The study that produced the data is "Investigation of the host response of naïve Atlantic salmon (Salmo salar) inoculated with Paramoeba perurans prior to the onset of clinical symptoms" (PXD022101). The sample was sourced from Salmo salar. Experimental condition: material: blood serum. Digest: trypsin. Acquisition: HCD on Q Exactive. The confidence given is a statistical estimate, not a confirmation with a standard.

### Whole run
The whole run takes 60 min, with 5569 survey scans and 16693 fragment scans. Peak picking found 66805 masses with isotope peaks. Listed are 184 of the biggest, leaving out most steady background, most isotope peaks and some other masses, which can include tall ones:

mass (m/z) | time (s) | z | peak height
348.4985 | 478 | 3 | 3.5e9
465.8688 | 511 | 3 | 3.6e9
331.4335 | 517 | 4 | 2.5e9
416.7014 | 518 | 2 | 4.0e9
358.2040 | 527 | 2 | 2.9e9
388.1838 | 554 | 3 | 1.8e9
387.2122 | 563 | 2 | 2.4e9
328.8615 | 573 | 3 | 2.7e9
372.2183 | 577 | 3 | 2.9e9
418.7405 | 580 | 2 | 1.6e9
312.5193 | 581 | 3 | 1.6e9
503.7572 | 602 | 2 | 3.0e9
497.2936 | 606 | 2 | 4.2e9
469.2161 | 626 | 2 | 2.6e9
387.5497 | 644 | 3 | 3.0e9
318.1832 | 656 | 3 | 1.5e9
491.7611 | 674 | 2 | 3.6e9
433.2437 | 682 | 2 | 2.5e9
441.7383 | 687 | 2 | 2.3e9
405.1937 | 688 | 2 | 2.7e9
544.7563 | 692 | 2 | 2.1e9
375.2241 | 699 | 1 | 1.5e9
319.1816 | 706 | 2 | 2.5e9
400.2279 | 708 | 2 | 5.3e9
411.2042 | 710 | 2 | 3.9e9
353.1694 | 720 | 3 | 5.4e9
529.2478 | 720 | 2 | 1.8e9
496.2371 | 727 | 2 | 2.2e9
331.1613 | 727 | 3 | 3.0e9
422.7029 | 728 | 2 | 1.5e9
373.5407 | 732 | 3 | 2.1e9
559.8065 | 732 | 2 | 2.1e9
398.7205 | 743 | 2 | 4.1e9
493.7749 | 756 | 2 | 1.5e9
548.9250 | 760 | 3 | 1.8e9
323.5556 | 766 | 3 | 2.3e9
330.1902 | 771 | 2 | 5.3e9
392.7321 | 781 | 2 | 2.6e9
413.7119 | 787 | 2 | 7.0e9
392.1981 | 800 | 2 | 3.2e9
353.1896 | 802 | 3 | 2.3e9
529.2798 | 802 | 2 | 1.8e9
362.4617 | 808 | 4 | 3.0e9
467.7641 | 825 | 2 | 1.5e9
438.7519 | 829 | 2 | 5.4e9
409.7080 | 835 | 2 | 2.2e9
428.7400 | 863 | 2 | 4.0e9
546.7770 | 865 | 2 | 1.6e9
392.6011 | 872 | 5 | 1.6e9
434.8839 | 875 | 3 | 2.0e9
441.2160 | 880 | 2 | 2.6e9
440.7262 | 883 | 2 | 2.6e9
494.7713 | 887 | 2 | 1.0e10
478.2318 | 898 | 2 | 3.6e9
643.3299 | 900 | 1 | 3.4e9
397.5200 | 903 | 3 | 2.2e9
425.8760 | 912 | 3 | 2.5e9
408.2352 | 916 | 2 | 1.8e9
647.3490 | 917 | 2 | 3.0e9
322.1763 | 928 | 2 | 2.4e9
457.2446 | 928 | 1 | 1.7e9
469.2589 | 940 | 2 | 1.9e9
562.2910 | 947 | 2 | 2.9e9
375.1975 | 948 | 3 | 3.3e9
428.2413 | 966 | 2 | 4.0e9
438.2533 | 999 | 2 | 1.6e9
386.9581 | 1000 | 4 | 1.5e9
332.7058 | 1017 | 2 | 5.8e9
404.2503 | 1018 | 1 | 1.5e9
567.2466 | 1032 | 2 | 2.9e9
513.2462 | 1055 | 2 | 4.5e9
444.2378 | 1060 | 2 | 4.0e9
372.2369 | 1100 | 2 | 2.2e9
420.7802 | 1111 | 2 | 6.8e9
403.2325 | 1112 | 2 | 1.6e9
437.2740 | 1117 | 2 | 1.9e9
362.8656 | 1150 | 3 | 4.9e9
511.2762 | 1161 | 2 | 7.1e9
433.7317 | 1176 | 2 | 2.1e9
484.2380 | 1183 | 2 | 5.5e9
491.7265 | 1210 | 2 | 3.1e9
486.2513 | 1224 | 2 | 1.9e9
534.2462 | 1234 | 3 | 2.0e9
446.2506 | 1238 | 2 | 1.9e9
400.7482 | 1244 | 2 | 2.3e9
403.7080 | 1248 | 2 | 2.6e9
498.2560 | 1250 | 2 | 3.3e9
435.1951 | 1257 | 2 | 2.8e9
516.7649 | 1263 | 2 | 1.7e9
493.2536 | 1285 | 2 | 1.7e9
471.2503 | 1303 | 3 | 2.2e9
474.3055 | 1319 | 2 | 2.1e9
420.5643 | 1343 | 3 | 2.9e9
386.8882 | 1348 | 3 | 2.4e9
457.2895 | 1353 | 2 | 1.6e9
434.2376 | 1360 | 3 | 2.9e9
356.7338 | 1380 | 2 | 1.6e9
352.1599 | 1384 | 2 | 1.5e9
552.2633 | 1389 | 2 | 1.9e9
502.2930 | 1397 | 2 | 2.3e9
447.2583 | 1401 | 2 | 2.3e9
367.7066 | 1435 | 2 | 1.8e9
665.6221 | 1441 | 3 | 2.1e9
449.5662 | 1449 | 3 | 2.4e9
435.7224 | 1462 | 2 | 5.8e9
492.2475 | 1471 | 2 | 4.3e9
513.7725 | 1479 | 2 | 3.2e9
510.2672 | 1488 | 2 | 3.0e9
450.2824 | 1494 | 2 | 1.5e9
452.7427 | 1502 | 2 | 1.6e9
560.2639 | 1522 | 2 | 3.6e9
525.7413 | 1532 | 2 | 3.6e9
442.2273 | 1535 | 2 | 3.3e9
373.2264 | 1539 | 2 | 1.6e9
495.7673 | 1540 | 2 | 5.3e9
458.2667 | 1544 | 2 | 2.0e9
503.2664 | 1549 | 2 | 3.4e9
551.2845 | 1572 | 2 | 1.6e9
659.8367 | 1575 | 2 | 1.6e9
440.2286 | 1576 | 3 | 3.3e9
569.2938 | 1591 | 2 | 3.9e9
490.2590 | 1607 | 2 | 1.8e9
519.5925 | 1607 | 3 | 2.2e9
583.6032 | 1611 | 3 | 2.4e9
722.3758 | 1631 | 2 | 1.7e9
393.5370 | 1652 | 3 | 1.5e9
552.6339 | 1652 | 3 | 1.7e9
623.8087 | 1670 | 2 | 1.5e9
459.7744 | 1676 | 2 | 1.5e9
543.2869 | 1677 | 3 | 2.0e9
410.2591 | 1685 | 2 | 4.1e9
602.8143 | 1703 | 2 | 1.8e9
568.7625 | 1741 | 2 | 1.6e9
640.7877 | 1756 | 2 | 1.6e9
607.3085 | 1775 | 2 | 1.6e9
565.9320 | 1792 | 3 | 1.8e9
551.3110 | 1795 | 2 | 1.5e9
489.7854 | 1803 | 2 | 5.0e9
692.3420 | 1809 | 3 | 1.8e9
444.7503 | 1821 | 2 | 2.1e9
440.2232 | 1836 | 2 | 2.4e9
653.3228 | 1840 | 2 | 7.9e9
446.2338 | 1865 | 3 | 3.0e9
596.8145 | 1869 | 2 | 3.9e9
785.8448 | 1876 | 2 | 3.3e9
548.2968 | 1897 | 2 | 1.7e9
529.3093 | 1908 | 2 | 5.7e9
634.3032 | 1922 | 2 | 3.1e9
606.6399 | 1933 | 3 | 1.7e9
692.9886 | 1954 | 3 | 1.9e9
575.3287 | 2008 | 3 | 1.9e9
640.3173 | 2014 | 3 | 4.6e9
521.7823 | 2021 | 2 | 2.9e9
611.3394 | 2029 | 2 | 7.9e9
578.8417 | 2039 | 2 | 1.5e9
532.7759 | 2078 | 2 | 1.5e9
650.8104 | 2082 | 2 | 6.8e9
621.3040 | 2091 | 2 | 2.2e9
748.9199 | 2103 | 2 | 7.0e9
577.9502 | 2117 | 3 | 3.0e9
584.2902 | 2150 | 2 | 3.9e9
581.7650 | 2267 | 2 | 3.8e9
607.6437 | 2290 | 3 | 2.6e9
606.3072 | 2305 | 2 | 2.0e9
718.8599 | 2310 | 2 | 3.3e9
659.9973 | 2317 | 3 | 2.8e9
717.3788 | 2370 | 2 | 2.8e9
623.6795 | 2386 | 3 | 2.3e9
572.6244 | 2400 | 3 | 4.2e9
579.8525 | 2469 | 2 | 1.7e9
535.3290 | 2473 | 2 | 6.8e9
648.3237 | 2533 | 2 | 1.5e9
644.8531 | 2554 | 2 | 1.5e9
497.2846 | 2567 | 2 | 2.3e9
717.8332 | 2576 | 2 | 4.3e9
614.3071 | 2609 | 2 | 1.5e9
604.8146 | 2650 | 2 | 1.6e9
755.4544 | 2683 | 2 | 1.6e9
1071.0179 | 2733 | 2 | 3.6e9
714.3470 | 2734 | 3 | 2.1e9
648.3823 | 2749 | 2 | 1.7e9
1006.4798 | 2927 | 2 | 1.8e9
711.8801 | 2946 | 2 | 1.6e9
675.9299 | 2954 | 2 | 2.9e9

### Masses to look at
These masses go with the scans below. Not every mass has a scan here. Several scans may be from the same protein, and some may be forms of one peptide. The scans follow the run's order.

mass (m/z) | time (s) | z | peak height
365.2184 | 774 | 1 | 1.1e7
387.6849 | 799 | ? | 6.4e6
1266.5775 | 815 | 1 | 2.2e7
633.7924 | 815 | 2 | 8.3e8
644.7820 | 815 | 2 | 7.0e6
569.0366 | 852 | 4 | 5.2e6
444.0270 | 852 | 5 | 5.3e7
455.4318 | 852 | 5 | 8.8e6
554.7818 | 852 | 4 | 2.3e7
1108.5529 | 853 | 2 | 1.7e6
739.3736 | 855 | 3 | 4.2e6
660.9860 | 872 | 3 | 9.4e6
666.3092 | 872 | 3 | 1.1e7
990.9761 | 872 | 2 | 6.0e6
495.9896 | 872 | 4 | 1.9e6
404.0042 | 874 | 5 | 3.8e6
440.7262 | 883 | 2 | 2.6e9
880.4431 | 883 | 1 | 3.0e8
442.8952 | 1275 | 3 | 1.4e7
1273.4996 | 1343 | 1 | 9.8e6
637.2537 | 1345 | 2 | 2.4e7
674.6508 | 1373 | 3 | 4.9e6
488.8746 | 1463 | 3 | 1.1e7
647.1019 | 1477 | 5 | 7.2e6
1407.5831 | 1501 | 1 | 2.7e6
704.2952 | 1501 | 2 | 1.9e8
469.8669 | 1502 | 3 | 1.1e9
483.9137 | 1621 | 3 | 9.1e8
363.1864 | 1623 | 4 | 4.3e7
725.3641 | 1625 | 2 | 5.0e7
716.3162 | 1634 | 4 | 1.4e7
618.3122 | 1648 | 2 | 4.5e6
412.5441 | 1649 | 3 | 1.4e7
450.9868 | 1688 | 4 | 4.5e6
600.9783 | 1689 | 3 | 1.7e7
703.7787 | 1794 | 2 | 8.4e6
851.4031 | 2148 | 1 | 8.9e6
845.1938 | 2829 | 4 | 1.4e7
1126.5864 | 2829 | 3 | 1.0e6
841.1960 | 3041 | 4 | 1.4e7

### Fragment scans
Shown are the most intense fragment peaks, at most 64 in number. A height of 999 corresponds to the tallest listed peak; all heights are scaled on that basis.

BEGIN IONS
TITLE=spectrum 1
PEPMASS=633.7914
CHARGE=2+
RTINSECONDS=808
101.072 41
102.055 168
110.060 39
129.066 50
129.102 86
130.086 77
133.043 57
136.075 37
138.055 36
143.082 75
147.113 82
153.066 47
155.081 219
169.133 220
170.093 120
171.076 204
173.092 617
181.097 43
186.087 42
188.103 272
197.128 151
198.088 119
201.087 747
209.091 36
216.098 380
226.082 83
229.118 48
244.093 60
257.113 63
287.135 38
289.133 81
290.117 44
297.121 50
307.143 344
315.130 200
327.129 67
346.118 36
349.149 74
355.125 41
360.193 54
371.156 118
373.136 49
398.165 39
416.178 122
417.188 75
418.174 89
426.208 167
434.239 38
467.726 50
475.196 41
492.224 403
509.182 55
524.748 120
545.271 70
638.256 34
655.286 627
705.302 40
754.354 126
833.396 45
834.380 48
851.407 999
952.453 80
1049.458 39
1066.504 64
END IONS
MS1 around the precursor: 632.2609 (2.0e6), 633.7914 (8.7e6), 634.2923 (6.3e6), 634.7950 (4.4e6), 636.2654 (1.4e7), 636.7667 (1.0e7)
Hits:
* AENTPVYGQC[Carbamidomethyl]K | 0.99
From: Fetuin B (fetub, A0A1S3KK24)
Fragment matches: 851.407: y7; 201.087: b2; 655.286: y5; 173.092: a2; 492.224: y4; 216.098: NT internal; 307.143: y2; 188.103: NT-CO internal; 169.133: PV-CO internal; 315.130: b3; 102.055: imm E; 426.208: y7^2+; 197.128: PV internal; 754.354: y6; 416.178: b4; 524.748: y9-H2O^2+; 198.088: NT-H2O internal; 418.174: y3-NH3; 129.102: y1-H2O; 226.082: EN-H2O internal; 147.113: y1; 289.133: y2-H2O; 952.453: y8; 130.086: y1-NH3; 349.149: YGQ internal; 545.271: PVYGQ internal; 1066.504: y9; 244.093: EN internal; 133.043: imm C(cam); 509.182: YGQC[Carbamidomethyl] internal; 360.193: PVY internal; 467.726: y8-H2O^2+; 297.121: b3-H2O; 834.380: y7-NH3; 290.117: y2-NH3; 186.087: GQ internal; 475.196: y4-NH3; 101.072: imm Q; 705.302: PVYGQC[Carbamidomethyl] internal; 398.165: b4-H2O; 287.135: a3; 136.075: imm Y; 346.118: GQC[Carbamidomethyl] internal; 638.256: y5-NH3

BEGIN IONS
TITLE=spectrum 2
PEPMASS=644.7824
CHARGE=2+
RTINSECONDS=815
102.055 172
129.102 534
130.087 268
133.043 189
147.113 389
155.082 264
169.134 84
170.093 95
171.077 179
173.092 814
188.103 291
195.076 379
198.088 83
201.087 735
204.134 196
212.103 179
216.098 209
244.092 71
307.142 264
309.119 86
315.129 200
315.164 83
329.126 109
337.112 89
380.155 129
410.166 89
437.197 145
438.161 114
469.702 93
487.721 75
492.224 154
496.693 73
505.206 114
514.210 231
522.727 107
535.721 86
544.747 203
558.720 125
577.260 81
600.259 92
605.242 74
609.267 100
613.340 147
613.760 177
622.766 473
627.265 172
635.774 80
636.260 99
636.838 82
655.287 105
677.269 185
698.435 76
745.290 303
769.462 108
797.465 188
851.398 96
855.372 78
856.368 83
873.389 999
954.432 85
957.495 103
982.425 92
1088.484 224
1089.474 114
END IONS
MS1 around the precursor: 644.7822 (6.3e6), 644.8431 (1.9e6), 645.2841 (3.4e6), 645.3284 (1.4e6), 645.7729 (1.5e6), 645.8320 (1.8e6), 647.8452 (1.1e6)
Hits: no confident match

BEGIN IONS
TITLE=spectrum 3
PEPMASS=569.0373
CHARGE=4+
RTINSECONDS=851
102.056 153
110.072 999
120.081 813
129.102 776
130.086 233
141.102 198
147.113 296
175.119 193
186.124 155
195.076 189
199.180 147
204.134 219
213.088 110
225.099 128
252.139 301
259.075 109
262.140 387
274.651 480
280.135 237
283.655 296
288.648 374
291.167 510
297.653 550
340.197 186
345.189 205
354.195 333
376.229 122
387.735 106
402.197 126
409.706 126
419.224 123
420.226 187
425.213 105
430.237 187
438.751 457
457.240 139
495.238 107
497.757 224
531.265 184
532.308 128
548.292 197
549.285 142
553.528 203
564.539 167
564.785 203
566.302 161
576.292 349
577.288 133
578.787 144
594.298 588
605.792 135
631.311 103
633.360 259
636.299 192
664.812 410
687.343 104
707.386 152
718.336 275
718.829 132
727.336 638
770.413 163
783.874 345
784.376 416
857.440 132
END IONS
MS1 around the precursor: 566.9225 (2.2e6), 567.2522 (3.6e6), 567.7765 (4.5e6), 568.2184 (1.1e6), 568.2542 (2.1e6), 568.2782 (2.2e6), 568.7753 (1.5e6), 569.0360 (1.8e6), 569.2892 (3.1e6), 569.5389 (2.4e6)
Hits:
* EK[Carbamidomethyl]AAHLLGGETDHSHTLQSGK | 0.50
* [Carbamidomethyl]-EKAAHLLGGETDHSHTLQSGK | 0.15
* EKAAH[Carbamidomethyl]LLGGETDHSHTLQSGK | 0.05
The fragments leave the site open.
From: Fetuin B (fetub, A0A1S3KK24), if the peptide is right
Fragment matches (best match): 110.072: imm H; 129.102: y1-H2O; 727.336: y14^2+; 594.298: b5; 297.653: b5^2+; 291.167: y3; 784.376: y15^2+ iso1; 288.648: b5-H2O^2+; 576.292: b5-H2O; 783.874: y15^2+; 354.195: b6^2+; 147.113: y1; 718.336: y14-H2O^2+; 633.360: y6; 130.086: y1-NH3; 497.757: y9^2+; 204.134: y2; 345.189: b6-H2O^2+; 564.785: precursor-NH3^4+; 430.237: b8-H2O^2+; 420.226: y8-H2O^2+; 564.539: precursor-H2O^4+; 770.413: y7; 566.302: a5; 186.124: y2-H2O; 102.056: a1; 707.386: b6; 457.240: b4; 605.792: y11^2+; 857.440: y8; 718.829: y14-NH3^2+; 225.099: HS internal; 532.308: y5; 402.197: y4-NH3; 419.224: y4; 631.311: b12-H2O^2+

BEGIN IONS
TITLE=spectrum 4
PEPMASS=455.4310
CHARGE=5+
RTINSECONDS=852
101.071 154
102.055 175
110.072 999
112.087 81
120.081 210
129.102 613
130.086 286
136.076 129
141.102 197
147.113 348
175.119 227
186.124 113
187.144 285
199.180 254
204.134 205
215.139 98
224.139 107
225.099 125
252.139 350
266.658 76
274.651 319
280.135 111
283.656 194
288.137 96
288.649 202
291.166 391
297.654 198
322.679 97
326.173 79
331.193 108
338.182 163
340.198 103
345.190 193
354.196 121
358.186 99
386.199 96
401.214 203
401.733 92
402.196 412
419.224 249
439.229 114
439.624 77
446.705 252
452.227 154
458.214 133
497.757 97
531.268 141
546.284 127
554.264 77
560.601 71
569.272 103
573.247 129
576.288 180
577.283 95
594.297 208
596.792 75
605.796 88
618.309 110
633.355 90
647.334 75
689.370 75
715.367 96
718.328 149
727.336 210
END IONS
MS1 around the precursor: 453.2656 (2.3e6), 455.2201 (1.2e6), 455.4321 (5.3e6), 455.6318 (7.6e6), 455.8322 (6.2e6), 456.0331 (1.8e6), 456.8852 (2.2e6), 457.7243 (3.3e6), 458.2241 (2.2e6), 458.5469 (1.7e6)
Hits:
* EK[Carbamidomethyl]AAHLLGGETDHSHTLQSGK | 0.45
* [Carbamidomethyl]-EKAAHLLGGETDHSHTLQSGK | 0.25
The fragments leave the site open.
From: Fetuin B (fetub, A0A1S3KK24), if the peptide is right
Fragment matches (best match): 110.072: imm H; 129.102: y1-H2O; 402.196: y4-NH3; 291.166: y3; 147.113: y1; 130.086: y1-NH3; 187.144: TL-CO internal; 419.224: y4; 727.336: y14^2+; 594.297: b5; 204.134: y2; 401.214: y4-H2O; 288.649: b5-H2O^2+; 297.654: b5^2+; 345.190: b6-H2O^2+; 576.288: b5-H2O; 102.055: a1; 101.071: imm Q; 718.328: y14-H2O^2+; 225.099: HS internal; 354.196: b6^2+; 439.229: b4-H2O; 186.124: y2-H2O; 215.139: TL internal; 497.757: y9^2+; 715.367: y20^3+; 401.733: b7-H2O^2+; 633.355: y6; 605.796: y11^2+; 266.658: y5^2+; 689.370: b6-H2O; 596.792: y11-H2O^2+

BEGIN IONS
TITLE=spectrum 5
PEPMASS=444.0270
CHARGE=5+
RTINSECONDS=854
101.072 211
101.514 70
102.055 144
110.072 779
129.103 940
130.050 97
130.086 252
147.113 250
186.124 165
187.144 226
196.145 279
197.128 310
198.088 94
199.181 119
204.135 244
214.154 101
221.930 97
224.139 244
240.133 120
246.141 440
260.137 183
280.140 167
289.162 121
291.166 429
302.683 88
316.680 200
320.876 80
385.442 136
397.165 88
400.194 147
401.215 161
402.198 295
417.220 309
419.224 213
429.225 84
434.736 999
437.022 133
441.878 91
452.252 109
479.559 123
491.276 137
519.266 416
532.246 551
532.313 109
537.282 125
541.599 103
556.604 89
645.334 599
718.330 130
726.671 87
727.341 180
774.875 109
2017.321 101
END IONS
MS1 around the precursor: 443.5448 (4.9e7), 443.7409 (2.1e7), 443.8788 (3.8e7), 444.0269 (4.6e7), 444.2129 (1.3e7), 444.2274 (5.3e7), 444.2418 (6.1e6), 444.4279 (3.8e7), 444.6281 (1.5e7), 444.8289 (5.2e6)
Hits:
* EKAAHLLGGETDHSHTLQSGK | 0.90
From: Fetuin B (fetub, A0A1S3KK24)
Fragment matches: 129.103: y1-H2O; 110.072: imm H; 291.166: y3; 519.266: b5-H2O; 402.198: y4-NH3; 130.086: y1-NH3; 147.113: y1; 204.135: y2; 419.224: y4; 101.072: imm Q; 316.680: b6-H2O^2+; 260.137: b5-H2O^2+; 727.341: y14^2+; 280.140: AAH internal; 186.124: y2-H2O; 401.215: y4-H2O; 102.055: a1; 718.330: y14-H2O^2+; 537.282: b5; 240.133: b2-H2O; 532.313: y5; 774.875: y15-H2O^2+; 429.225: y8^2+

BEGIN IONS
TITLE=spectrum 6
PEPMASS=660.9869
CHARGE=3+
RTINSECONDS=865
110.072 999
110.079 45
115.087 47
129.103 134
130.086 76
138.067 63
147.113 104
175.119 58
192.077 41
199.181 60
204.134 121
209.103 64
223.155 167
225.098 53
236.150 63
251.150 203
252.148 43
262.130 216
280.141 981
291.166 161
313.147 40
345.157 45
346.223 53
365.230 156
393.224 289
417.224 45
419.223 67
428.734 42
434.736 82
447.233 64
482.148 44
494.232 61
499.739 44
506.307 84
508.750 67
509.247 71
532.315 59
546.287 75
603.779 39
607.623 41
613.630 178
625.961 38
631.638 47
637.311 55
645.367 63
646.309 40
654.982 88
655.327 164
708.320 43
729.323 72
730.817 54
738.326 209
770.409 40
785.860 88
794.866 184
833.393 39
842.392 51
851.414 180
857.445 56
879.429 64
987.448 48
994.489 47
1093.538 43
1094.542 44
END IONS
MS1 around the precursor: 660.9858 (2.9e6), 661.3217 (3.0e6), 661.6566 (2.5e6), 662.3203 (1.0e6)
Compared with scan 5, the neutral mass is about 235.16 Da lighter. Shared peaks include that scan's y1, y2, y3, y4 and y5.
Hits:
* AAHLLGGETDHSHTLQSGK with a sodium ion in place of a proton (+21.982 Da); the site is not settled | 0.90
From: Fetuin B (fetub, A0A1S3KK24)
Fragment matches: 110.072: imm H; 280.141: b3; 393.224: b4; 262.130: b3-H2O; 738.326: y14^2+; 251.150: HL internal; 794.866: y15^2+; 851.414: y16^2+; 613.630: y17^3+; 223.155: HL-CO internal; 291.166: y3; 365.230: a4; 129.103: y1-H2O; 204.134: y2; 147.113: y1; 785.860: y15-H2O^2+; 654.982: precursor-H2O^3+; 506.307: b5; 130.086: y1-NH3; 729.323: y14-H2O^2+; 419.223: y4; 209.103: AH internal; 494.232: b10^2+; 532.315: y5; 857.445: y8; 637.311: y18^3+; 225.098: HS internal; 987.448: b10; 115.087: a2; 252.148: a3; 770.409: y7

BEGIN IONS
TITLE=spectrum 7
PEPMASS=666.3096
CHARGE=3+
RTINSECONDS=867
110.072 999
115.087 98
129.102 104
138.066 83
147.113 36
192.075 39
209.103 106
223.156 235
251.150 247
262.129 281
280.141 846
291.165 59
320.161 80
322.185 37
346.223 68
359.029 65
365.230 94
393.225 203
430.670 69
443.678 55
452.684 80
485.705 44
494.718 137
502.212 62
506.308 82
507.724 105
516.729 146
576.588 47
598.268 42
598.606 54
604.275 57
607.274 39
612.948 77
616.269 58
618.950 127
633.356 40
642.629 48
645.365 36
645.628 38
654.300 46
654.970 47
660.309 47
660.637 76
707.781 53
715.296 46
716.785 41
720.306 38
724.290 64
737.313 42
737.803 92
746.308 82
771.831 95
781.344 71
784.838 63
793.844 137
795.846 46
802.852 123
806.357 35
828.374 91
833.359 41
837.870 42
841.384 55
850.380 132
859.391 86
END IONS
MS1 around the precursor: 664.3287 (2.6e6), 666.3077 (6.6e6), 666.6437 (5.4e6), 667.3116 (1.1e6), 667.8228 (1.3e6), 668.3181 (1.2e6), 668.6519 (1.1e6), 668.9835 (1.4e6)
Hits:
* AAHLLGGETDHSHTLQSGK and a calcium ion in place of two protons (+37.947 Da), position not fixed by the fragments | 0.40
From: Fetuin B (fetub, A0A1S3KK24), if the peptide is right
Fragment matches: 110.072: imm H; 280.141: b3; 262.129: b3-H2O; 251.150: HL internal; 223.156: HL-CO internal; 393.225: b4; 793.844: y15-H2O^2+; 618.950: y17^3+; 802.852: y15^2+; 209.103: AH internal; 129.102: y1-H2O; 115.087: a2; 365.230: a4; 737.803: y14-NH3^2+; 859.391: y16^2+; 506.308: b5; 746.308: y14^2+; 660.637: precursor-NH3^3+; 502.212: b10^2+; 291.165: y3; 642.629: y18^3+; 660.309: precursor-H2O^3+; 633.356: y6; 322.185: AHL internal; 147.113: y1

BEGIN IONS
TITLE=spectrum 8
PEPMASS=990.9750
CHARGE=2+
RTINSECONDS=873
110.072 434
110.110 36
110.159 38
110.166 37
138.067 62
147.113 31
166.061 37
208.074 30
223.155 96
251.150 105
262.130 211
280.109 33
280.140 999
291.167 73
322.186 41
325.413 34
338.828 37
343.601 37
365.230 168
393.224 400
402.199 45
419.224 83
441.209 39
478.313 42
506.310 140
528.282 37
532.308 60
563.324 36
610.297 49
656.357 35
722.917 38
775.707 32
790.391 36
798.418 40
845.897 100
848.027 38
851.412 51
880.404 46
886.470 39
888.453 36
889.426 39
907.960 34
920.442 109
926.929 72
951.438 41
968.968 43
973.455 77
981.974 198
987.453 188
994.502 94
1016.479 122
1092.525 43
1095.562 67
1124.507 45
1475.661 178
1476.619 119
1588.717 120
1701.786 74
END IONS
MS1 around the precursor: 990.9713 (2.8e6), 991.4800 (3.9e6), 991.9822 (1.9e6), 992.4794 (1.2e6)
The same neutral mass as scan 6, at another charge and at about the same time. A modification may sit on another residue here, which would move the fragments between the two sites. Shared peaks include that scan's b4, b5, b10, y1, y3, y4, y5 and y16^2+.
Hits:
* AAHLLGGETDHSHTLQSGK, carrying a sodium ion in place of a proton (+21.982 Da) at an undetermined site | 0.90
From: Fetuin B (fetub, A0A1S3KK24)
Fragment matches: 280.140: b3; 110.072: imm H; 393.224: b4; 262.130: b3-H2O; 981.974: precursor-H2O^2+; 987.453: b10; 1475.661: y14; 365.230: a4; 506.310: b5; 1588.717: y15; 251.150: HL internal; 845.897: b16^2+; 223.155: HL-CO internal; 994.502: y9; 419.224: y4; 291.167: y3; 532.308: y5; 851.412: y16^2+; 880.404: b17-H2O^2+; 1124.507: b11; 402.199: y4-NH3; 1092.525: y10-NH3; 478.313: a5; 322.186: AHL internal; 889.426: b17^2+; 563.324: b6; 147.113: y1

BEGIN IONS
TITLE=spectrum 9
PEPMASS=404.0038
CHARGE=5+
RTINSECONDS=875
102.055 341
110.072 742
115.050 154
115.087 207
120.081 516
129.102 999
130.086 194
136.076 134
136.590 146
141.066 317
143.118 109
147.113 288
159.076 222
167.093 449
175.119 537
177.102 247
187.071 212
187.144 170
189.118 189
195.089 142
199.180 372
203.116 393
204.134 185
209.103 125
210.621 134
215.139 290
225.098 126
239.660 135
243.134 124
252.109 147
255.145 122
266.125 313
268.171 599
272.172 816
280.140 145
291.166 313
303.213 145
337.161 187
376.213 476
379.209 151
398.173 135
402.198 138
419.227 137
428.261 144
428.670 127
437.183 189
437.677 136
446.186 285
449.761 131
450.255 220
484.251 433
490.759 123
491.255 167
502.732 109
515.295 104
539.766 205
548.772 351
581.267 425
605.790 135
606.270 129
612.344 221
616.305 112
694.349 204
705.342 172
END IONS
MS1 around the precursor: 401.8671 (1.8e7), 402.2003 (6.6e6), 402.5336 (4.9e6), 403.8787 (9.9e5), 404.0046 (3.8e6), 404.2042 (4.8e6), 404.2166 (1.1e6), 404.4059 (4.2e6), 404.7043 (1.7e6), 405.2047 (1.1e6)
Hits:
* AAH[Carbamidomethyl]LLGGETDHSHTLQSGK | 0.25
* [Carbamidomethyl]-AAHLLGGETDHSHTLQSGK | 0.10
The fragments leave the site open.
From: Fetuin B (fetub, A0A1S3KK24), if the peptide is right
Fragment matches (best match): 129.102: y1-H2O; 110.072: imm H; 102.055: imm E; 291.166: y3; 147.113: y1; 115.087: a2; 130.086: y1-NH3; 337.161: b3; 204.134: y2; 402.198: y4-NH3; 419.227: y4; 605.790: y11^2+

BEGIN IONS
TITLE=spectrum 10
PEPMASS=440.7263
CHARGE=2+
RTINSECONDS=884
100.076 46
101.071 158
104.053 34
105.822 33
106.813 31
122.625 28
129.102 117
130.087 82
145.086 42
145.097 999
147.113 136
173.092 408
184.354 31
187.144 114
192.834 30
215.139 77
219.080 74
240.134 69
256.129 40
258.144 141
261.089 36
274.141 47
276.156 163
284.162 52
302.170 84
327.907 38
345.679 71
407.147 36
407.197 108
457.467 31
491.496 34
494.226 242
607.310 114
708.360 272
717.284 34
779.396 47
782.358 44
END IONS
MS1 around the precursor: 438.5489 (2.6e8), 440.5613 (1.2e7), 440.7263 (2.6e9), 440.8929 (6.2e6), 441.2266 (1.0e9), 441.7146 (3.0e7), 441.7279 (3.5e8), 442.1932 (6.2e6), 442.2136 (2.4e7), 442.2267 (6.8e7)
Hits:
* TATLSMEK | 0.99
From: Fetuin B (fetub, A0A1S3KK24)
Fragment matches: 145.097: a2; 173.092: b2; 708.360: y6; 494.226: y4; 276.156: y2; 258.144: y2-H2O; 147.113: y1; 129.102: y1-H2O; 187.144: TL-CO internal; 607.310: y5; 407.197: y3; 302.170: TLS internal; 130.087: y1-NH3; 215.139: TL internal; 219.080: SM internal; 345.679: y6-H2O^2+; 284.162: TLS-H2O internal; 779.396: y7; 274.141: b3; 256.129: b3-H2O; 261.089: ME internal; 104.053: imm M

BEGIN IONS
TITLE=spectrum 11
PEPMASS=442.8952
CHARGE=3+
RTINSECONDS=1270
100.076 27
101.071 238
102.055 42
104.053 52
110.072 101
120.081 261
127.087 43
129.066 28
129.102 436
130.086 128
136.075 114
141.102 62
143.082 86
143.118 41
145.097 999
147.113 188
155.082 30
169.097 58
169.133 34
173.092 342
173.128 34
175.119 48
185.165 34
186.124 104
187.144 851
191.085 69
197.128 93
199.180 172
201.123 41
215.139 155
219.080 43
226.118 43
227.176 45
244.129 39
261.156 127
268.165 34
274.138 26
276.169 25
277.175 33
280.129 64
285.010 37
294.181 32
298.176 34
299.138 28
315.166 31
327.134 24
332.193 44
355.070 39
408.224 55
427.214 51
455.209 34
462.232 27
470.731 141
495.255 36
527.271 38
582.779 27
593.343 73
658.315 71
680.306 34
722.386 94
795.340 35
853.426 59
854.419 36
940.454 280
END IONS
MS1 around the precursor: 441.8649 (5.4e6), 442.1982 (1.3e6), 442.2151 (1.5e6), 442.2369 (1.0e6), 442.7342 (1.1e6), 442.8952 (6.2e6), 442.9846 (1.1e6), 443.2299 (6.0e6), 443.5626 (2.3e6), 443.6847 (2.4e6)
Relative to scan 10, the neutral mass is about 446.23 Da heavier. Recurring here: that scan's b2, b3 and y1. Moved by the same mass: scan 10's y2 to 722.386 (y5 here), y3 to 853.426 (y6 here), y4 to 940.454 (y7 here).
Hits:
* TATLSMEK[Carbamidomethyl]FNK | 0.75
From: Fetuin B (fetub, A0A1S3KK24), if the peptide is right
Fragment matches: 145.097: a2; 187.144: TL-CO internal; 129.102: y1-H2O; 173.092: b2; 940.454: y7; 120.081: imm F; 147.113: y1; 215.139: TL internal; 470.731: y7^2+; 130.086: y1-NH3; 261.156: y2; 722.386: y5; 197.128: TL-H2O internal; 593.343: y4; 191.085: SM-CO internal; 853.426: y6; 408.224: y3; 104.053: imm M; 427.214: y6^2+; 219.080: SM internal; 102.055: imm E; 201.123: LS internal; 244.129: y2-NH3; 527.271: y8^2+; 173.128: LS-CO internal; 315.166: EK[Carbamidomethyl] internal; 155.082: b2-H2O; 462.232: EK[Carbamidomethyl]F internal; 274.138: b3

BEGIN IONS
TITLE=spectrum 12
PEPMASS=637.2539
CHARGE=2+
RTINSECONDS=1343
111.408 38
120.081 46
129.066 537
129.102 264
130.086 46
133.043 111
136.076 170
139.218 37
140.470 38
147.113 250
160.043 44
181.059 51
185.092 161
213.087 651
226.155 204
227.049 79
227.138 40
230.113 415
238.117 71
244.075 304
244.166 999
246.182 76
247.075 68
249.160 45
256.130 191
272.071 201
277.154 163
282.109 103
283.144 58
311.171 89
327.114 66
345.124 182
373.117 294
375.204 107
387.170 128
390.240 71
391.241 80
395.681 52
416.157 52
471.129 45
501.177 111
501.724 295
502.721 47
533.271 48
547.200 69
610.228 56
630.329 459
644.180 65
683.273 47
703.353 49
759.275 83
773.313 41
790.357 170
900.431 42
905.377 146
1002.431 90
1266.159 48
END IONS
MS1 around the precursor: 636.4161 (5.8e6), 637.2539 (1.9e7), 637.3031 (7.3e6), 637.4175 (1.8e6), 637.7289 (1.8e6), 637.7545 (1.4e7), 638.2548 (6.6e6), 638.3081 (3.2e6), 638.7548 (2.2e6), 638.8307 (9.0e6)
Hits:
* [Gln->pyro-Glu]-QC[Carbamidomethyl]PDC[Carbamidomethyl]PSAMPK | 0.99
From: Fetuin B (fetub, A0A1S3KK24)
Fragment matches: 244.166: y2; 213.087: PD internal; 630.329: y6; 244.075: a2; 501.724: y9^2+; 373.117: C[Carbamidomethyl]PD internal; 129.102: y1-H2O; 147.113: y1; 226.155: y2-H2O; 272.071: b2; 256.130: PSA internal; 345.124: C[Carbamidomethyl]PS internal; 790.357: y7; 185.092: PS internal; 905.377: y8; 387.170: y7-NH3^2+; 133.043: imm C(cam); 375.204: y3; 1002.431: y9; 238.117: PSA-H2O internal; 327.114: C[Carbamidomethyl]PS-H2O internal; 644.180: b5; 395.681: y7^2+; 416.157: C[Carbamidomethyl]PSA internal; 533.271: y5; 130.086: y1-NH3; 227.138: y2-NH3

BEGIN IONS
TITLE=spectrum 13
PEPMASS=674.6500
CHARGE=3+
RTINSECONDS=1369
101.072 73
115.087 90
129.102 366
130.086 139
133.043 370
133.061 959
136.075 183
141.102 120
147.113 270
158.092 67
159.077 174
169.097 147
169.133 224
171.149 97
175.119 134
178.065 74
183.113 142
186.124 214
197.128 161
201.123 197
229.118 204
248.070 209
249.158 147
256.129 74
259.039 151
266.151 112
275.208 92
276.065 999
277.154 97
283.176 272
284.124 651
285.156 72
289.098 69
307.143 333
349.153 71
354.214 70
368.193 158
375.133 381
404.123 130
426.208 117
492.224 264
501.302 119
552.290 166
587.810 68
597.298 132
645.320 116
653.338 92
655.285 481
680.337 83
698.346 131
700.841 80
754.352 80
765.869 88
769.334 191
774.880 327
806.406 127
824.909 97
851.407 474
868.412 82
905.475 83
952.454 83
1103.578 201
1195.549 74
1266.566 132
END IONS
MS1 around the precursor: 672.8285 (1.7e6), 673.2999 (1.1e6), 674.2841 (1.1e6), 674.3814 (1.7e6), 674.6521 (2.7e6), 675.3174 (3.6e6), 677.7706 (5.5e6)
Compared with scan 1, this peptide measures about 755.36 Da heavier. Shared peaks include scan 1's y1, y2, y4, y5, y6, y7, y7^2+ and y8.
Hits:
* DC[Carbamidomethyl]VVPK[Carbamidomethyl]AENTPVYGQC[Carbamidomethyl]K | 0.70
From: Fetuin B (fetub, A0A1S3KK24), if the peptide is right
Fragment matches: 276.065: b2; 655.285: y5; 851.407: y7; 375.133: b3; 133.043: imm C(cam); 129.102: y1-H2O; 307.143: y2; 774.880: y13^2+; 147.113: y1; 492.224: y4; 248.070: a2; 136.075: imm Y; 130.086: y1-NH3; 597.298: PK[Carbamidomethyl]AEN internal; 1266.566: y11; 698.346: PK[Carbamidomethyl]AENT internal; 426.208: y7^2+; 765.869: b13^2+; 952.454: y8; 754.352: y6; 1195.549: y10; 101.072: imm Q; 349.153: YGQ internal; 354.214: PK[Carbamidomethyl]A internal

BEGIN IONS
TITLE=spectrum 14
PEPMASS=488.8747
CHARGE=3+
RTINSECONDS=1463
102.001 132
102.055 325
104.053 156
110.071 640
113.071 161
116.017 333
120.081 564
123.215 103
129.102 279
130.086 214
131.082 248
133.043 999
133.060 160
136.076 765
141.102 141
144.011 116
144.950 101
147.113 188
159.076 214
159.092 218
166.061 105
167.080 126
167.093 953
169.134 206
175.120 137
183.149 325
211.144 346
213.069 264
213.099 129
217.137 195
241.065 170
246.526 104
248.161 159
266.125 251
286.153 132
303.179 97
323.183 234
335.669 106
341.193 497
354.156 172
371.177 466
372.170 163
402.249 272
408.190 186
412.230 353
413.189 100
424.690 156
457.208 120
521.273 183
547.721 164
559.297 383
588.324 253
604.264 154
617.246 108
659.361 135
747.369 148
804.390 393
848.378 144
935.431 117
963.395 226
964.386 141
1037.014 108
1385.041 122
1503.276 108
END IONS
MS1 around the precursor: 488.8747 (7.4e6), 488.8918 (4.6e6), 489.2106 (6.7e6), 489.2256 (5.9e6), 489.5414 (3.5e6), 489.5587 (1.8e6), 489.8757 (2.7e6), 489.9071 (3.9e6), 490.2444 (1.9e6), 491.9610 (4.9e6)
Hits:
* C[Carbamidomethyl]PLMDC[Carbamidomethyl]EFAH[Carbamidomethyl]K | 0.90
From: Fetuin B (fetub, A0A1S3KK24)
Fragment matches: 133.043: a1; 110.071: imm H; 120.081: imm F; 341.193: y2; 371.177: b3; 559.297: y4; 412.230: y3; 102.055: imm E; 129.102: y1-H2O; 323.183: y2-H2O; 963.395: y7; 130.086: y1-NH3; 147.113: y1; 547.721: y8^2+; 104.053: imm M; 424.690: y6^2+; 604.264: y9^2+; 848.378: y6; 457.208: PLMD internal; 617.246: b5; 335.669: y5-H2O^2+; 413.189: FAH[Carbamidomethyl] internal

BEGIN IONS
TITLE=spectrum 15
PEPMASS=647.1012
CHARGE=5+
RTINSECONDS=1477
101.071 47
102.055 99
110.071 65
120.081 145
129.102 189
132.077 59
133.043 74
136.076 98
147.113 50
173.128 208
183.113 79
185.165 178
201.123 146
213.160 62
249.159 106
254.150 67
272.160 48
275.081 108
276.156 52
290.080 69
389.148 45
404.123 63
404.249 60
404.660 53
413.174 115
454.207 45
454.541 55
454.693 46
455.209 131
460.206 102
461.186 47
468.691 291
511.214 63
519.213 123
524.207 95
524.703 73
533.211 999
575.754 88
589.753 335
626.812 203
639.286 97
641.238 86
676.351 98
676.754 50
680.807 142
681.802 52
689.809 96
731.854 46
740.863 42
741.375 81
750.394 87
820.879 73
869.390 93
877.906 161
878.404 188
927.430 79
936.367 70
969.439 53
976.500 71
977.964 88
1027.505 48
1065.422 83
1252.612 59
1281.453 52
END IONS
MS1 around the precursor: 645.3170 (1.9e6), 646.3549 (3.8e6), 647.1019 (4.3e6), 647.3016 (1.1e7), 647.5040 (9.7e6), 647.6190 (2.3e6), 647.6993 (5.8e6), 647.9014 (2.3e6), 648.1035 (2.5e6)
Hits:
* GSHSHGMGGQEIVTVNC[Carbamidomethyl]EVFENENSKKEK | 0.99
From: Fetuin B (fetub, A0A1S3KK24)
Fragment matches: 533.211: b11^2+; 589.753: b12^2+; 468.691: b10^2+; 173.128: VT-CO internal; 626.812: y10^2+; 129.102: y1-H2O; 878.404: y14^2+ iso1; 185.165: IV-CO internal; 877.906: y14^2+; 201.123: VT internal; 120.081: imm F; 680.807: b14-H2O^2+; 275.081: NC[Carbamidomethyl] internal; 460.206: b14^3+; 102.055: imm E; 676.351: y11^2+; 639.286: b13^2+; 689.809: b14^2+; 524.207: b11-H2O^2+; 869.390: y14-NH3^2+; 977.964: y16^2+; 1065.422: b11; 927.430: y15^2+; 183.113: VT-H2O internal; 133.043: imm C(cam); 820.879: y13^2+; 524.703: b11-NH3^2+; 976.500: y8; 936.367: b10; 290.080: C[Carbamidomethyl]E internal; 110.071: imm H; 404.123: NC[Carbamidomethyl]E internal; 213.160: IV internal; 404.249: y3; 1252.612: y10; 969.439: y16-NH3^2+; 404.660: b9^2+; 276.156: y2; 147.113: y1; 1027.505: y17^2+; 101.071: imm Q; 731.854: y12-H2O^2+; 389.148: C[Carbamidomethyl]EV internal; 740.863: y12^2+

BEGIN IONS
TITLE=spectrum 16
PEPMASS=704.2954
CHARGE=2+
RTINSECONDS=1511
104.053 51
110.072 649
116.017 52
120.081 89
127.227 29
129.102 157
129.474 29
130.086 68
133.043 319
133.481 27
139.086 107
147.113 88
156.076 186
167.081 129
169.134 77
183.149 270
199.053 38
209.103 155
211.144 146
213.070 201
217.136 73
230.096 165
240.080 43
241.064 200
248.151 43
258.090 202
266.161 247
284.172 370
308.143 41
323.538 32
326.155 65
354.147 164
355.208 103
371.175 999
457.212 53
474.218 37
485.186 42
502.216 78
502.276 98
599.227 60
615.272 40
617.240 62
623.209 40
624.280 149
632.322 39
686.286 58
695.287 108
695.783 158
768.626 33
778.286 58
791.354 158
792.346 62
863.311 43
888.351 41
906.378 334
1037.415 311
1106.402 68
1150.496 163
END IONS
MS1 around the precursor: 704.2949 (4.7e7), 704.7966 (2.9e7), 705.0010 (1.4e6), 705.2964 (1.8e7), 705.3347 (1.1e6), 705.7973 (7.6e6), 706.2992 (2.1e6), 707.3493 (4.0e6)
Against scan 14, this peptide measures about 57.03 Da lighter. Shared peaks include scan 14's b3, b5 and y1. Shifted by that mass: that scan's y2 to 284.172, y3 to 355.208, y4 to 502.276, y6 to 791.354, y7 to 906.378.
Hits:
* C[Carbamidomethyl]PLMDC[Carbamidomethyl]EFAHK | 0.99
From: Fetuin B (fetub, A0A1S3KK24)
Fragment matches: 371.175: b3; 110.072: imm H; 284.172: y2; 906.378: y7; 133.043: a1; 1037.415: y8; 183.149: PL-CO internal; 266.161: y2-H2O; 258.090: b2; 230.096: a2; 1150.496: y9; 791.354: y6; 695.783: precursor-NH3^2+; 129.102: y1-H2O; 209.103: AH internal; 624.280: y10^2+; 211.144: PL internal; 695.287: precursor-H2O^2+; 355.208: y3; 502.276: y4; 120.081: imm F; 147.113: y1; 502.216: b4; 1106.402: b9-H2O; 130.086: y1-NH3; 617.240: b5; 599.227: b5-H2O; 457.212: PLMD internal; 104.053: imm M; 240.080: b2-H2O; 615.272: y10-H2O^2+; 474.218: a4

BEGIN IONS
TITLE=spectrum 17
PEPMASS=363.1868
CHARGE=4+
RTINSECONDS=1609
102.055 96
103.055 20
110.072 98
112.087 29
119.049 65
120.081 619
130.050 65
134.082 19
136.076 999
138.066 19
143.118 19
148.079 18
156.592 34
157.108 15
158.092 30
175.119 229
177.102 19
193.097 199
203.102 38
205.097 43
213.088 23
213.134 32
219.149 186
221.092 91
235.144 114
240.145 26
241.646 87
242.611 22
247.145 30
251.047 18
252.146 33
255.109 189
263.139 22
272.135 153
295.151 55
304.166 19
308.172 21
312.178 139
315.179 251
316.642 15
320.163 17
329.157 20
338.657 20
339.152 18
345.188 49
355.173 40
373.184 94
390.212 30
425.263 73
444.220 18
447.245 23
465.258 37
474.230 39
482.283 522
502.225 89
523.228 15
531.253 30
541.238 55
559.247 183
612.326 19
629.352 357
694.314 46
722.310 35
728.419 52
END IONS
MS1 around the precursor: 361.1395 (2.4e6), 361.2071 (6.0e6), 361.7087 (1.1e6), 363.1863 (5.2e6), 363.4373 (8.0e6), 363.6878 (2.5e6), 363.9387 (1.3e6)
Hits:
* DRTEGYVFGLHR | 0.99
From: Fetuin B (fetub, A0A1S3KK24)
Fragment matches: 136.076: imm Y; 120.081: imm F; 482.283: y4; 629.352: y5; 315.179: y5^2+; 175.119: y1; 193.097: GY-CO internal; 255.109: b2-NH3; 219.149: VF-CO internal; 559.247: b5; 272.135: b2; 312.178: y2; 235.144: YV-CO internal; 110.072: imm H; 102.055: imm E; 373.184: b3; 221.092: GY internal; 502.225: b4; 241.646: y4^2+; 425.263: y3; 295.151: y2-NH3; 541.238: b5-H2O; 728.419: y6; 345.188: a3; 694.314: a6; 205.097: FG internal; 355.173: b3-H2O; 474.230: a4; 465.258: y4-NH3; 722.310: b6; 156.592: y2^2+; 213.134: y3^2+; 247.145: VF internal; 531.253: a5; 158.092: y1-NH3; 112.087: imm R-NH3; 242.611: b4-H2O^2+; 263.139: YV internal; 308.172: GLH internal; 304.166: VFG internal; 612.326: y5-NH3; 177.102: FG-CO internal; 444.220: RTEG internal; 148.079: y2-NH3^2+; 320.163: GYV internal; 157.108: y1-H2O

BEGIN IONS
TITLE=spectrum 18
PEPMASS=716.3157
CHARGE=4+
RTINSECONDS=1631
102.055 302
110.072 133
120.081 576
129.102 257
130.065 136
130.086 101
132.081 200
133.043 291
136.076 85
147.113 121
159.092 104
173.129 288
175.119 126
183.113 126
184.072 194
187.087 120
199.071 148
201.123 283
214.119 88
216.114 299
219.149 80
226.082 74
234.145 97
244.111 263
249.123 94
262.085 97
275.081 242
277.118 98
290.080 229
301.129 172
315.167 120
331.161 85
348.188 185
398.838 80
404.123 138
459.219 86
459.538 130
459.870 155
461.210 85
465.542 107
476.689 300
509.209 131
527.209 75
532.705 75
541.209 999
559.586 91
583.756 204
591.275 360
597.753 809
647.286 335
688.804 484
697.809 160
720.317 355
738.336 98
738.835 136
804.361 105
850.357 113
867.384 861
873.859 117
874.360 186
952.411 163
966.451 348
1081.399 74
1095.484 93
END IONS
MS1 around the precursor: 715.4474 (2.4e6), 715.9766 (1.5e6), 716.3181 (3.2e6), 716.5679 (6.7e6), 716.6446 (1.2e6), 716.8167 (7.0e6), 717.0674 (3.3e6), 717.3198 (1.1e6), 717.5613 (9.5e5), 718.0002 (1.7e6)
Hits:
* GSHSHGM[Oxidation]GGQEIVTVNC[Carbamidomethyl]EVFENENSK | 0.99
From: Fetuin B (fetub, A0A1S3KK24)
Fragment matches: 541.209: b11^2+; 867.384: y7; 597.753: b12^2+; 120.081: imm F; 688.804: b14-H2O^2+; 591.275: y5; 720.317: y6; 966.451: y8; 647.286: b13^2+; 102.055: imm E; 476.689: b10^2+; 133.043: imm C(cam); 173.129: VT-CO internal; 201.123: VT internal; 129.102: y1-H2O; 275.081: NC[Carbamidomethyl] internal; 290.080: C[Carbamidomethyl]E internal; 348.188: y3; 697.809: b14^2+; 404.123: NC[Carbamidomethyl]E internal; 738.835: b15-NH3^2+; 110.072: imm H; 183.113: VT-H2O internal; 147.113: y1; 315.167: TVN internal; 850.357: y7-NH3; 465.542: b14^3+; 804.361: b16^2+; 130.086: y1-NH3; 738.336: b15-H2O^2+; 277.118: FE internal; 234.145: y2; 262.085: GM[Oxidation]G internal; 249.123: FE-CO internal; 1095.484: y9; 214.119: VN internal; 459.219: y4-H2O; 331.161: y3-NH3; 398.838: b12^3+

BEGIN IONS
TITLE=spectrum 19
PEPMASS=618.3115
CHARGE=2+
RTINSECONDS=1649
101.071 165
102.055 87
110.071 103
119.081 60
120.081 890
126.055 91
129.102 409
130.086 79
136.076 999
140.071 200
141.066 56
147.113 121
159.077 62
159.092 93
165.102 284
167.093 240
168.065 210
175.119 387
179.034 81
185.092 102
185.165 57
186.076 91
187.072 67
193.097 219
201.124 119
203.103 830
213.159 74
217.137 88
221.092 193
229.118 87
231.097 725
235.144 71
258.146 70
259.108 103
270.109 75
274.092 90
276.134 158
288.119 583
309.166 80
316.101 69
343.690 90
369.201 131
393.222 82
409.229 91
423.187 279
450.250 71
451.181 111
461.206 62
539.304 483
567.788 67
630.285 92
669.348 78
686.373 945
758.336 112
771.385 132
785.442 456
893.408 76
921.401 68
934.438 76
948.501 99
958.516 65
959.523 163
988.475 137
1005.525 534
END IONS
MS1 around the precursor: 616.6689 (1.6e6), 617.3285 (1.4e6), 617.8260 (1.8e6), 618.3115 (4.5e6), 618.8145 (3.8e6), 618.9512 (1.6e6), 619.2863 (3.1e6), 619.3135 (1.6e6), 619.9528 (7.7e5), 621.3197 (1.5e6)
Hits:
* TEGYVFGLH[Carbamidomethyl]R | 0.90
From: Fetuin B (fetub, A0A1S3KK24)
Fragment matches: 136.076: imm Y; 686.373: y5; 120.081: imm F; 203.103: a2; 231.097: b2; 288.119: b3; 1005.525: y8; 539.304: y4; 785.442: y6; 175.119: y1; 423.187: a4; 193.097: GY-CO internal; 221.092: GY internal; 369.201: y2; 451.181: b4; 110.071: imm H; 948.501: y7; 343.690: y5^2+; 102.055: imm E; 393.222: y6^2+; 669.348: y5-NH3; 270.109: b3-H2O; 187.072: EG internal; 567.788: y9^2+; 159.077: EG-CO internal

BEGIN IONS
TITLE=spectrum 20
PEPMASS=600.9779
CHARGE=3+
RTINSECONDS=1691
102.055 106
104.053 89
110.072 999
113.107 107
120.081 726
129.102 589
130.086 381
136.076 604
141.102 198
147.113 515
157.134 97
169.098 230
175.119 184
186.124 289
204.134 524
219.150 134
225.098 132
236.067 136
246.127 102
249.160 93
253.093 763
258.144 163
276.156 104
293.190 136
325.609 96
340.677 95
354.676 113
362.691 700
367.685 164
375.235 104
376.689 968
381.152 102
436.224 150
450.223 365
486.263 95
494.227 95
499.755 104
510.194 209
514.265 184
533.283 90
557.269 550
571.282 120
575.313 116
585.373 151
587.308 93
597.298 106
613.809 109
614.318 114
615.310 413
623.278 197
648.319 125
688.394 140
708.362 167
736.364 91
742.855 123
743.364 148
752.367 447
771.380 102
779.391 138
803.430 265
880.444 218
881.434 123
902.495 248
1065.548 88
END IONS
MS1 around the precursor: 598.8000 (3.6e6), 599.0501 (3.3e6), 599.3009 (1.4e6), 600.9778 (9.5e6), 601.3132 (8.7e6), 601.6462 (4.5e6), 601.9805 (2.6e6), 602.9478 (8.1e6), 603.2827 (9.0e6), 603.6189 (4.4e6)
Against scan 10, this peptide measures about 920.47 Da heavier. Shared peaks include scan 10's y1, y2, y4, y6 and y7.
Hits:
* DHQEILK[Carbamidomethyl]TATLSMEK | 0.90
From: Fetuin B (fetub, A0A1S3KK24)
Fragment matches: 110.072: imm H; 253.093: b2; 129.102: y1-H2O; 147.113: y1; 130.086: y1-NH3; 880.444: y8; 510.194: b4; 623.278: b5; 708.362: y6; 258.144: y2-H2O; 779.391: y7; 225.098: a2; 102.055: imm E; 276.156: y2; 381.152: b3; 494.227: y4; 736.364: b6; 533.283: y9^2+; 104.053: imm M

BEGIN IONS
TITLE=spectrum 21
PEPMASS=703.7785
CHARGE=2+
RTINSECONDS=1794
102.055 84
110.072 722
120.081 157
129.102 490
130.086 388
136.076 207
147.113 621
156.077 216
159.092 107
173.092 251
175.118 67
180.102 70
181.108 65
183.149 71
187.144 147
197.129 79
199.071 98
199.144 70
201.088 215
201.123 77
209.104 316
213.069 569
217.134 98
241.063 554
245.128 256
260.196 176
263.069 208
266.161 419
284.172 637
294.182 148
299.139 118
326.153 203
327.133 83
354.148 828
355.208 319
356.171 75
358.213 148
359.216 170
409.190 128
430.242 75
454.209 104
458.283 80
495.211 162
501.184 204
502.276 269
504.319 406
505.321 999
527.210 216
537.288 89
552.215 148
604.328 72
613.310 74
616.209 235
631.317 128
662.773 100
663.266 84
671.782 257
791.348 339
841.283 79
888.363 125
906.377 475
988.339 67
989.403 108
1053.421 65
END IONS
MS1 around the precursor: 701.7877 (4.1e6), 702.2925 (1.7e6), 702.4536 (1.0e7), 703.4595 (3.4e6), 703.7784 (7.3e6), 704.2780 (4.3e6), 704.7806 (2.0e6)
Against scan 16, the neutral mass is about 1.03 Da lighter. Shared peaks include scan 16's y1, y2, y3, y4, y6 and y7. Shifted by that mass: that scan's b4 to 501.184, b5 to 616.209.
Hits:
* C[Pyro-carbamidomethyl]PLM[Oxidation]DC[Carbamidomethyl]EFAHK | 0.75
From: Fetuin B (fetub, A0A1S3KK24), if the peptide is right
Fragment matches: 354.148: b3; 110.072: imm H; 284.172: y2; 147.113: y1; 213.069: a2; 241.063: b2; 129.102: y1-H2O; 906.377: y7; 266.161: y2-H2O; 130.086: y1-NH3; 791.348: y6; 355.208: y3; 209.104: AH internal; 502.276: y4; 671.782: precursor-CH4SO^2+; 616.209: b5; 527.210: y8^2+; 263.069: M[Oxidation]D internal; 501.184: b4; 326.153: a3; 495.211: y8-CH4SO^2+; 120.081: imm F; 552.215: b5-CH4SO; 631.317: y5; 888.363: y7-H2O; 102.055: imm E; 841.283: b7-CH4SO; 356.171: FAH internal; 613.310: y5-H2O; 1053.421: y8; 181.108: AH-CO internal

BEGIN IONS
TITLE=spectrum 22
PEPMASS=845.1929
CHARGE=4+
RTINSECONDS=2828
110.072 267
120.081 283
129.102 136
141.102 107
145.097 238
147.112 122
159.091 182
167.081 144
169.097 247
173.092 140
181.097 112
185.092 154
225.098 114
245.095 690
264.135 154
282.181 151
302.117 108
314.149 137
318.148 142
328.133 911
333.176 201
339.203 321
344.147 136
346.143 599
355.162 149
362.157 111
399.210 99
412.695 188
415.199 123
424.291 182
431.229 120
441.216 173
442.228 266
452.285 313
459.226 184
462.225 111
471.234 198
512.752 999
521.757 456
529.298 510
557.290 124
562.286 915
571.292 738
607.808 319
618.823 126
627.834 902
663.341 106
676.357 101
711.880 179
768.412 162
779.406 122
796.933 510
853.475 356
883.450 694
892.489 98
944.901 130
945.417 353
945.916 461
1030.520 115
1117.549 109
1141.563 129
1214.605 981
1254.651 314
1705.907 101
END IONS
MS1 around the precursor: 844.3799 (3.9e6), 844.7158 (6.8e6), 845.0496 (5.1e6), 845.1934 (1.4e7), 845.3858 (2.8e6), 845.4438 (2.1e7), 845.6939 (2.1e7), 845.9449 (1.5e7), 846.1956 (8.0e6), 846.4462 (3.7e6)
Hits:
* SHHPPQGTVTVLPALGLPM[Oxidation]TLPSFPEQPVGEK | 0.99
From: Fetuin B (fetub, A0A1S3KK24)
Fragment matches: 512.752: b10-H2O^2+; 1214.605: y11; 562.286: b11-H2O^2+; 328.133: PM[Oxidation]T-H2O internal; 627.834: b12^2+; 571.292: b11^2+; 883.450: y8; 245.095: PM[Oxidation] internal; 346.143: PM[Oxidation]T internal; 796.933: b16^2+; 529.298: y5; 521.757: b10^2+; 853.475: b17^2+; 339.203: PALG internal; 607.808: y11^2+; 1254.651: b12; 452.285: PALGL internal; 120.081: imm F; 110.072: imm H; 442.228: y8^2+; 169.097: PA internal; 333.176: y3; 471.234: b9^2+; 412.695: b8-H2O^2+; 459.226: LPM[Oxidation]T internal; 711.880: b14^2+; 768.412: b15^2+; 185.092: PS internal; 282.181: LPA internal; 355.162: PEQ internal; 167.081: PS-H2O internal; 344.147: b3-H2O; 129.102: y1-H2O; 1141.563: b11; 618.823: b12-H2O^2+; 415.199: GLPM[Oxidation] internal; 147.112: y1; 1030.520: y9; 225.098: b2; 362.157: b3; 462.225: b9-H2O^2+; 1117.549: y10; 141.102: PA-CO internal; 676.357: b13^2+

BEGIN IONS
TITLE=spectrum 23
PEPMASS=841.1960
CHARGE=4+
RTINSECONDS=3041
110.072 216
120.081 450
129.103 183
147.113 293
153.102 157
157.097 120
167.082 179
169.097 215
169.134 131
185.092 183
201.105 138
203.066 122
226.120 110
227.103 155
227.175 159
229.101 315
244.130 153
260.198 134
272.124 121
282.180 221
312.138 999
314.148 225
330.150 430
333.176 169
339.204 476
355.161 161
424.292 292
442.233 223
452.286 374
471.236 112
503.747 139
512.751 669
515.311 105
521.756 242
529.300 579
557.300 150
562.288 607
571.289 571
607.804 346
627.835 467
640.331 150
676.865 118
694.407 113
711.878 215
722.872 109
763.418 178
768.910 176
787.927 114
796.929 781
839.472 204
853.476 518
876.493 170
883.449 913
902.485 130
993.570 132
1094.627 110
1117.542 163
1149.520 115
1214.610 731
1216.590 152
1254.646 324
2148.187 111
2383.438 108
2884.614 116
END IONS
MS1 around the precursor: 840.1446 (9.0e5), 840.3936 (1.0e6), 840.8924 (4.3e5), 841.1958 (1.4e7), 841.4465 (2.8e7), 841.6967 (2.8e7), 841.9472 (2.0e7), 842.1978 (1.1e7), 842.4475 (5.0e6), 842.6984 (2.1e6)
Against scan 22, this peptide measures about 15.99 Da lighter. The peaks in common include scan 22's y1, y3, y5, y8, y8^2+, y10, y11 and y11^2+.
Hits:
* SHHPPQGTVTVLPALGLPMTLPSFPEQPVGEK | 0.90
From: Fetuin B (fetub, A0A1S3KK24)
Fragment matches: 312.138: PMT-H2O internal; 883.449: y8; 796.929: b16^2+; 1214.610: y11; 512.751: b10-H2O^2+; 562.288: b11-H2O^2+; 529.300: y5; 571.289: b11^2+; 853.476: b17^2+; 339.204: PALG internal; 627.835: b12^2+; 120.081: imm F; 330.150: PMT internal; 452.286: PALGL internal; 607.804: y11^2+; 1254.646: b12; 229.101: PM internal; 147.113: y1; 521.756: b10^2+; 442.233: y8^2+; 282.180: LPA internal; 110.072: imm H; 711.878: b14^2+; 169.097: PA internal; 129.103: y1-H2O; 185.092: PS internal; 167.082: PS-H2O internal; 333.176: y3; 1117.542: y10; 355.161: PEQ internal; 227.103: PE internal; 640.331: y6-NH3; 201.105: PM-CO internal; 902.485: b26^3+; 157.097: VG internal; 787.927: b16-H2O^2+; 471.236: b9^2+; 2148.187: b21; 226.120: PQ internal

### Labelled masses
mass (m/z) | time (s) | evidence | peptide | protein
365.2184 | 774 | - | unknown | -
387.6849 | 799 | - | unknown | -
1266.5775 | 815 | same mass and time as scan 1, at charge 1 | AENTPVYGQC[Carbamidomethyl]K | fetub
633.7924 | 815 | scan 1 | AENTPVYGQC[Carbamidomethyl]K | fetub
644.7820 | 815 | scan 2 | unknown | -
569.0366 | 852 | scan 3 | EK[Carbamidomethyl]AAHLLGGETDHSHTLQSGK (only a guess) | fetub, if the peptide is right
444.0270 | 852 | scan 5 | EKAAHLLGGETDHSHTLQSGK | fetub
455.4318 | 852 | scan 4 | EK[Carbamidomethyl]AAHLLGGETDHSHTLQSGK (only a guess) | fetub, if the peptide is right
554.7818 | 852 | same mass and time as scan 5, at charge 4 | EKAAHLLGGETDHSHTLQSGK | fetub
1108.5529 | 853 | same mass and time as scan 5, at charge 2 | EKAAHLLGGETDHSHTLQSGK | fetub
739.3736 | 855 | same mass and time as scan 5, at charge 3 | EKAAHLLGGETDHSHTLQSGK | fetub
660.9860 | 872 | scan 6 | AAHLLGGETDHSHTLQSGK plus a sodium ion in place of a proton (+21.982 Da), site not determined | fetub
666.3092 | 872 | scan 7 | AAHLLGGETDHSHTLQSGK plus a calcium ion in place of two protons (+37.947 Da), site not determined (only a guess) | fetub, if the peptide is right
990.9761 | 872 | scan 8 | AAHLLGGETDHSHTLQSGK and a sodium ion in place of a proton (+21.982 Da), position not fixed by the fragments | fetub
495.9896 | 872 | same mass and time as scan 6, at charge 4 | AAHLLGGETDHSHTLQSGK + a sodium ion in place of a proton (+21.982 Da) (site open) | fetub
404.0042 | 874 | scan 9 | AAH[Carbamidomethyl]LLGGETDHSHTLQSGK (only a guess) | fetub, if the peptide is right
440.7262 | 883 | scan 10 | TATLSMEK | fetub
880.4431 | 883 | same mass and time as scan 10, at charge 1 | TATLSMEK | fetub
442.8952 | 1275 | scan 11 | TATLSMEK[Carbamidomethyl]FNK (uncertain) | fetub, if the peptide is right
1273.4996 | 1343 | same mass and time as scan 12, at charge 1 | [Gln->pyro-Glu]-QC[Carbamidomethyl]PDC[Carbamidomethyl]PSAMPK | fetub
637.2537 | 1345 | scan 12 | [Gln->pyro-Glu]-QC[Carbamidomethyl]PDC[Carbamidomethyl]PSAMPK | fetub
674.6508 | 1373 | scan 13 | DC[Carbamidomethyl]VVPK[Carbamidomethyl]AENTPVYGQC[Carbamidomethyl]K (uncertain) | fetub, if the peptide is right
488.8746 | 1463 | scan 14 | C[Carbamidomethyl]PLMDC[Carbamidomethyl]EFAH[Carbamidomethyl]K | fetub
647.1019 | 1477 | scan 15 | GSHSHGMGGQEIVTVNC[Carbamidomethyl]EVFENENSKKEK | fetub
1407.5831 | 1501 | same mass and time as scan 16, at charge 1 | C[Carbamidomethyl]PLMDC[Carbamidomethyl]EFAHK | fetub
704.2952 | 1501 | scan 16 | C[Carbamidomethyl]PLMDC[Carbamidomethyl]EFAHK | fetub
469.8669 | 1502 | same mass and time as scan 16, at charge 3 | C[Carbamidomethyl]PLMDC[Carbamidomethyl]EFAHK | fetub
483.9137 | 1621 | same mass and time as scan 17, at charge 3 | DRTEGYVFGLHR | fetub
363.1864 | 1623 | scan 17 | DRTEGYVFGLHR | fetub
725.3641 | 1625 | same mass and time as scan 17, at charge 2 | DRTEGYVFGLHR | fetub
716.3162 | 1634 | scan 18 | GSHSHGM[Oxidation]GGQEIVTVNC[Carbamidomethyl]EVFENENSK | fetub
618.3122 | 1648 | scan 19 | TEGYVFGLH[Carbamidomethyl]R | fetub
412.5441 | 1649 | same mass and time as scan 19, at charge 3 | TEGYVFGLH[Carbamidomethyl]R | fetub
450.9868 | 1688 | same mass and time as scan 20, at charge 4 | DHQEILK[Carbamidomethyl]TATLSMEK | fetub
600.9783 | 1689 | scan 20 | DHQEILK[Carbamidomethyl]TATLSMEK | fetub
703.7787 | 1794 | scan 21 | C[Pyro-carbamidomethyl]PLM[Oxidation]DC[Carbamidomethyl]EFAHK (uncertain) | fetub, if the peptide is right
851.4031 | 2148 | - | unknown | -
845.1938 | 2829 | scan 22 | SHHPPQGTVTVLPALGLPM[Oxidation]TLPSFPEQPVGEK | fetub
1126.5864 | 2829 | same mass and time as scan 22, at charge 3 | SHHPPQGTVTVLPALGLPM[Oxidation]TLPSFPEQPVGEK | fetub
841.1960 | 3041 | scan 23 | SHHPPQGTVTVLPALGLPMTLPSFPEQPVGEK | fetub

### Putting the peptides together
- Scans 1, 5, 6, 8, 10, 12, 14, 15, 16, 17, 18, 19, 20, 22 and 23: 12 peptides of Fetuin B (fetub, A0A1S3KK24). These scans cover residues 48-59, 102-112, 144-169, 221-231, 236-283 and 428-459 of its 515 residues. Scans 3, 4, 7, 9, 11, 13 and 21 may belong here too.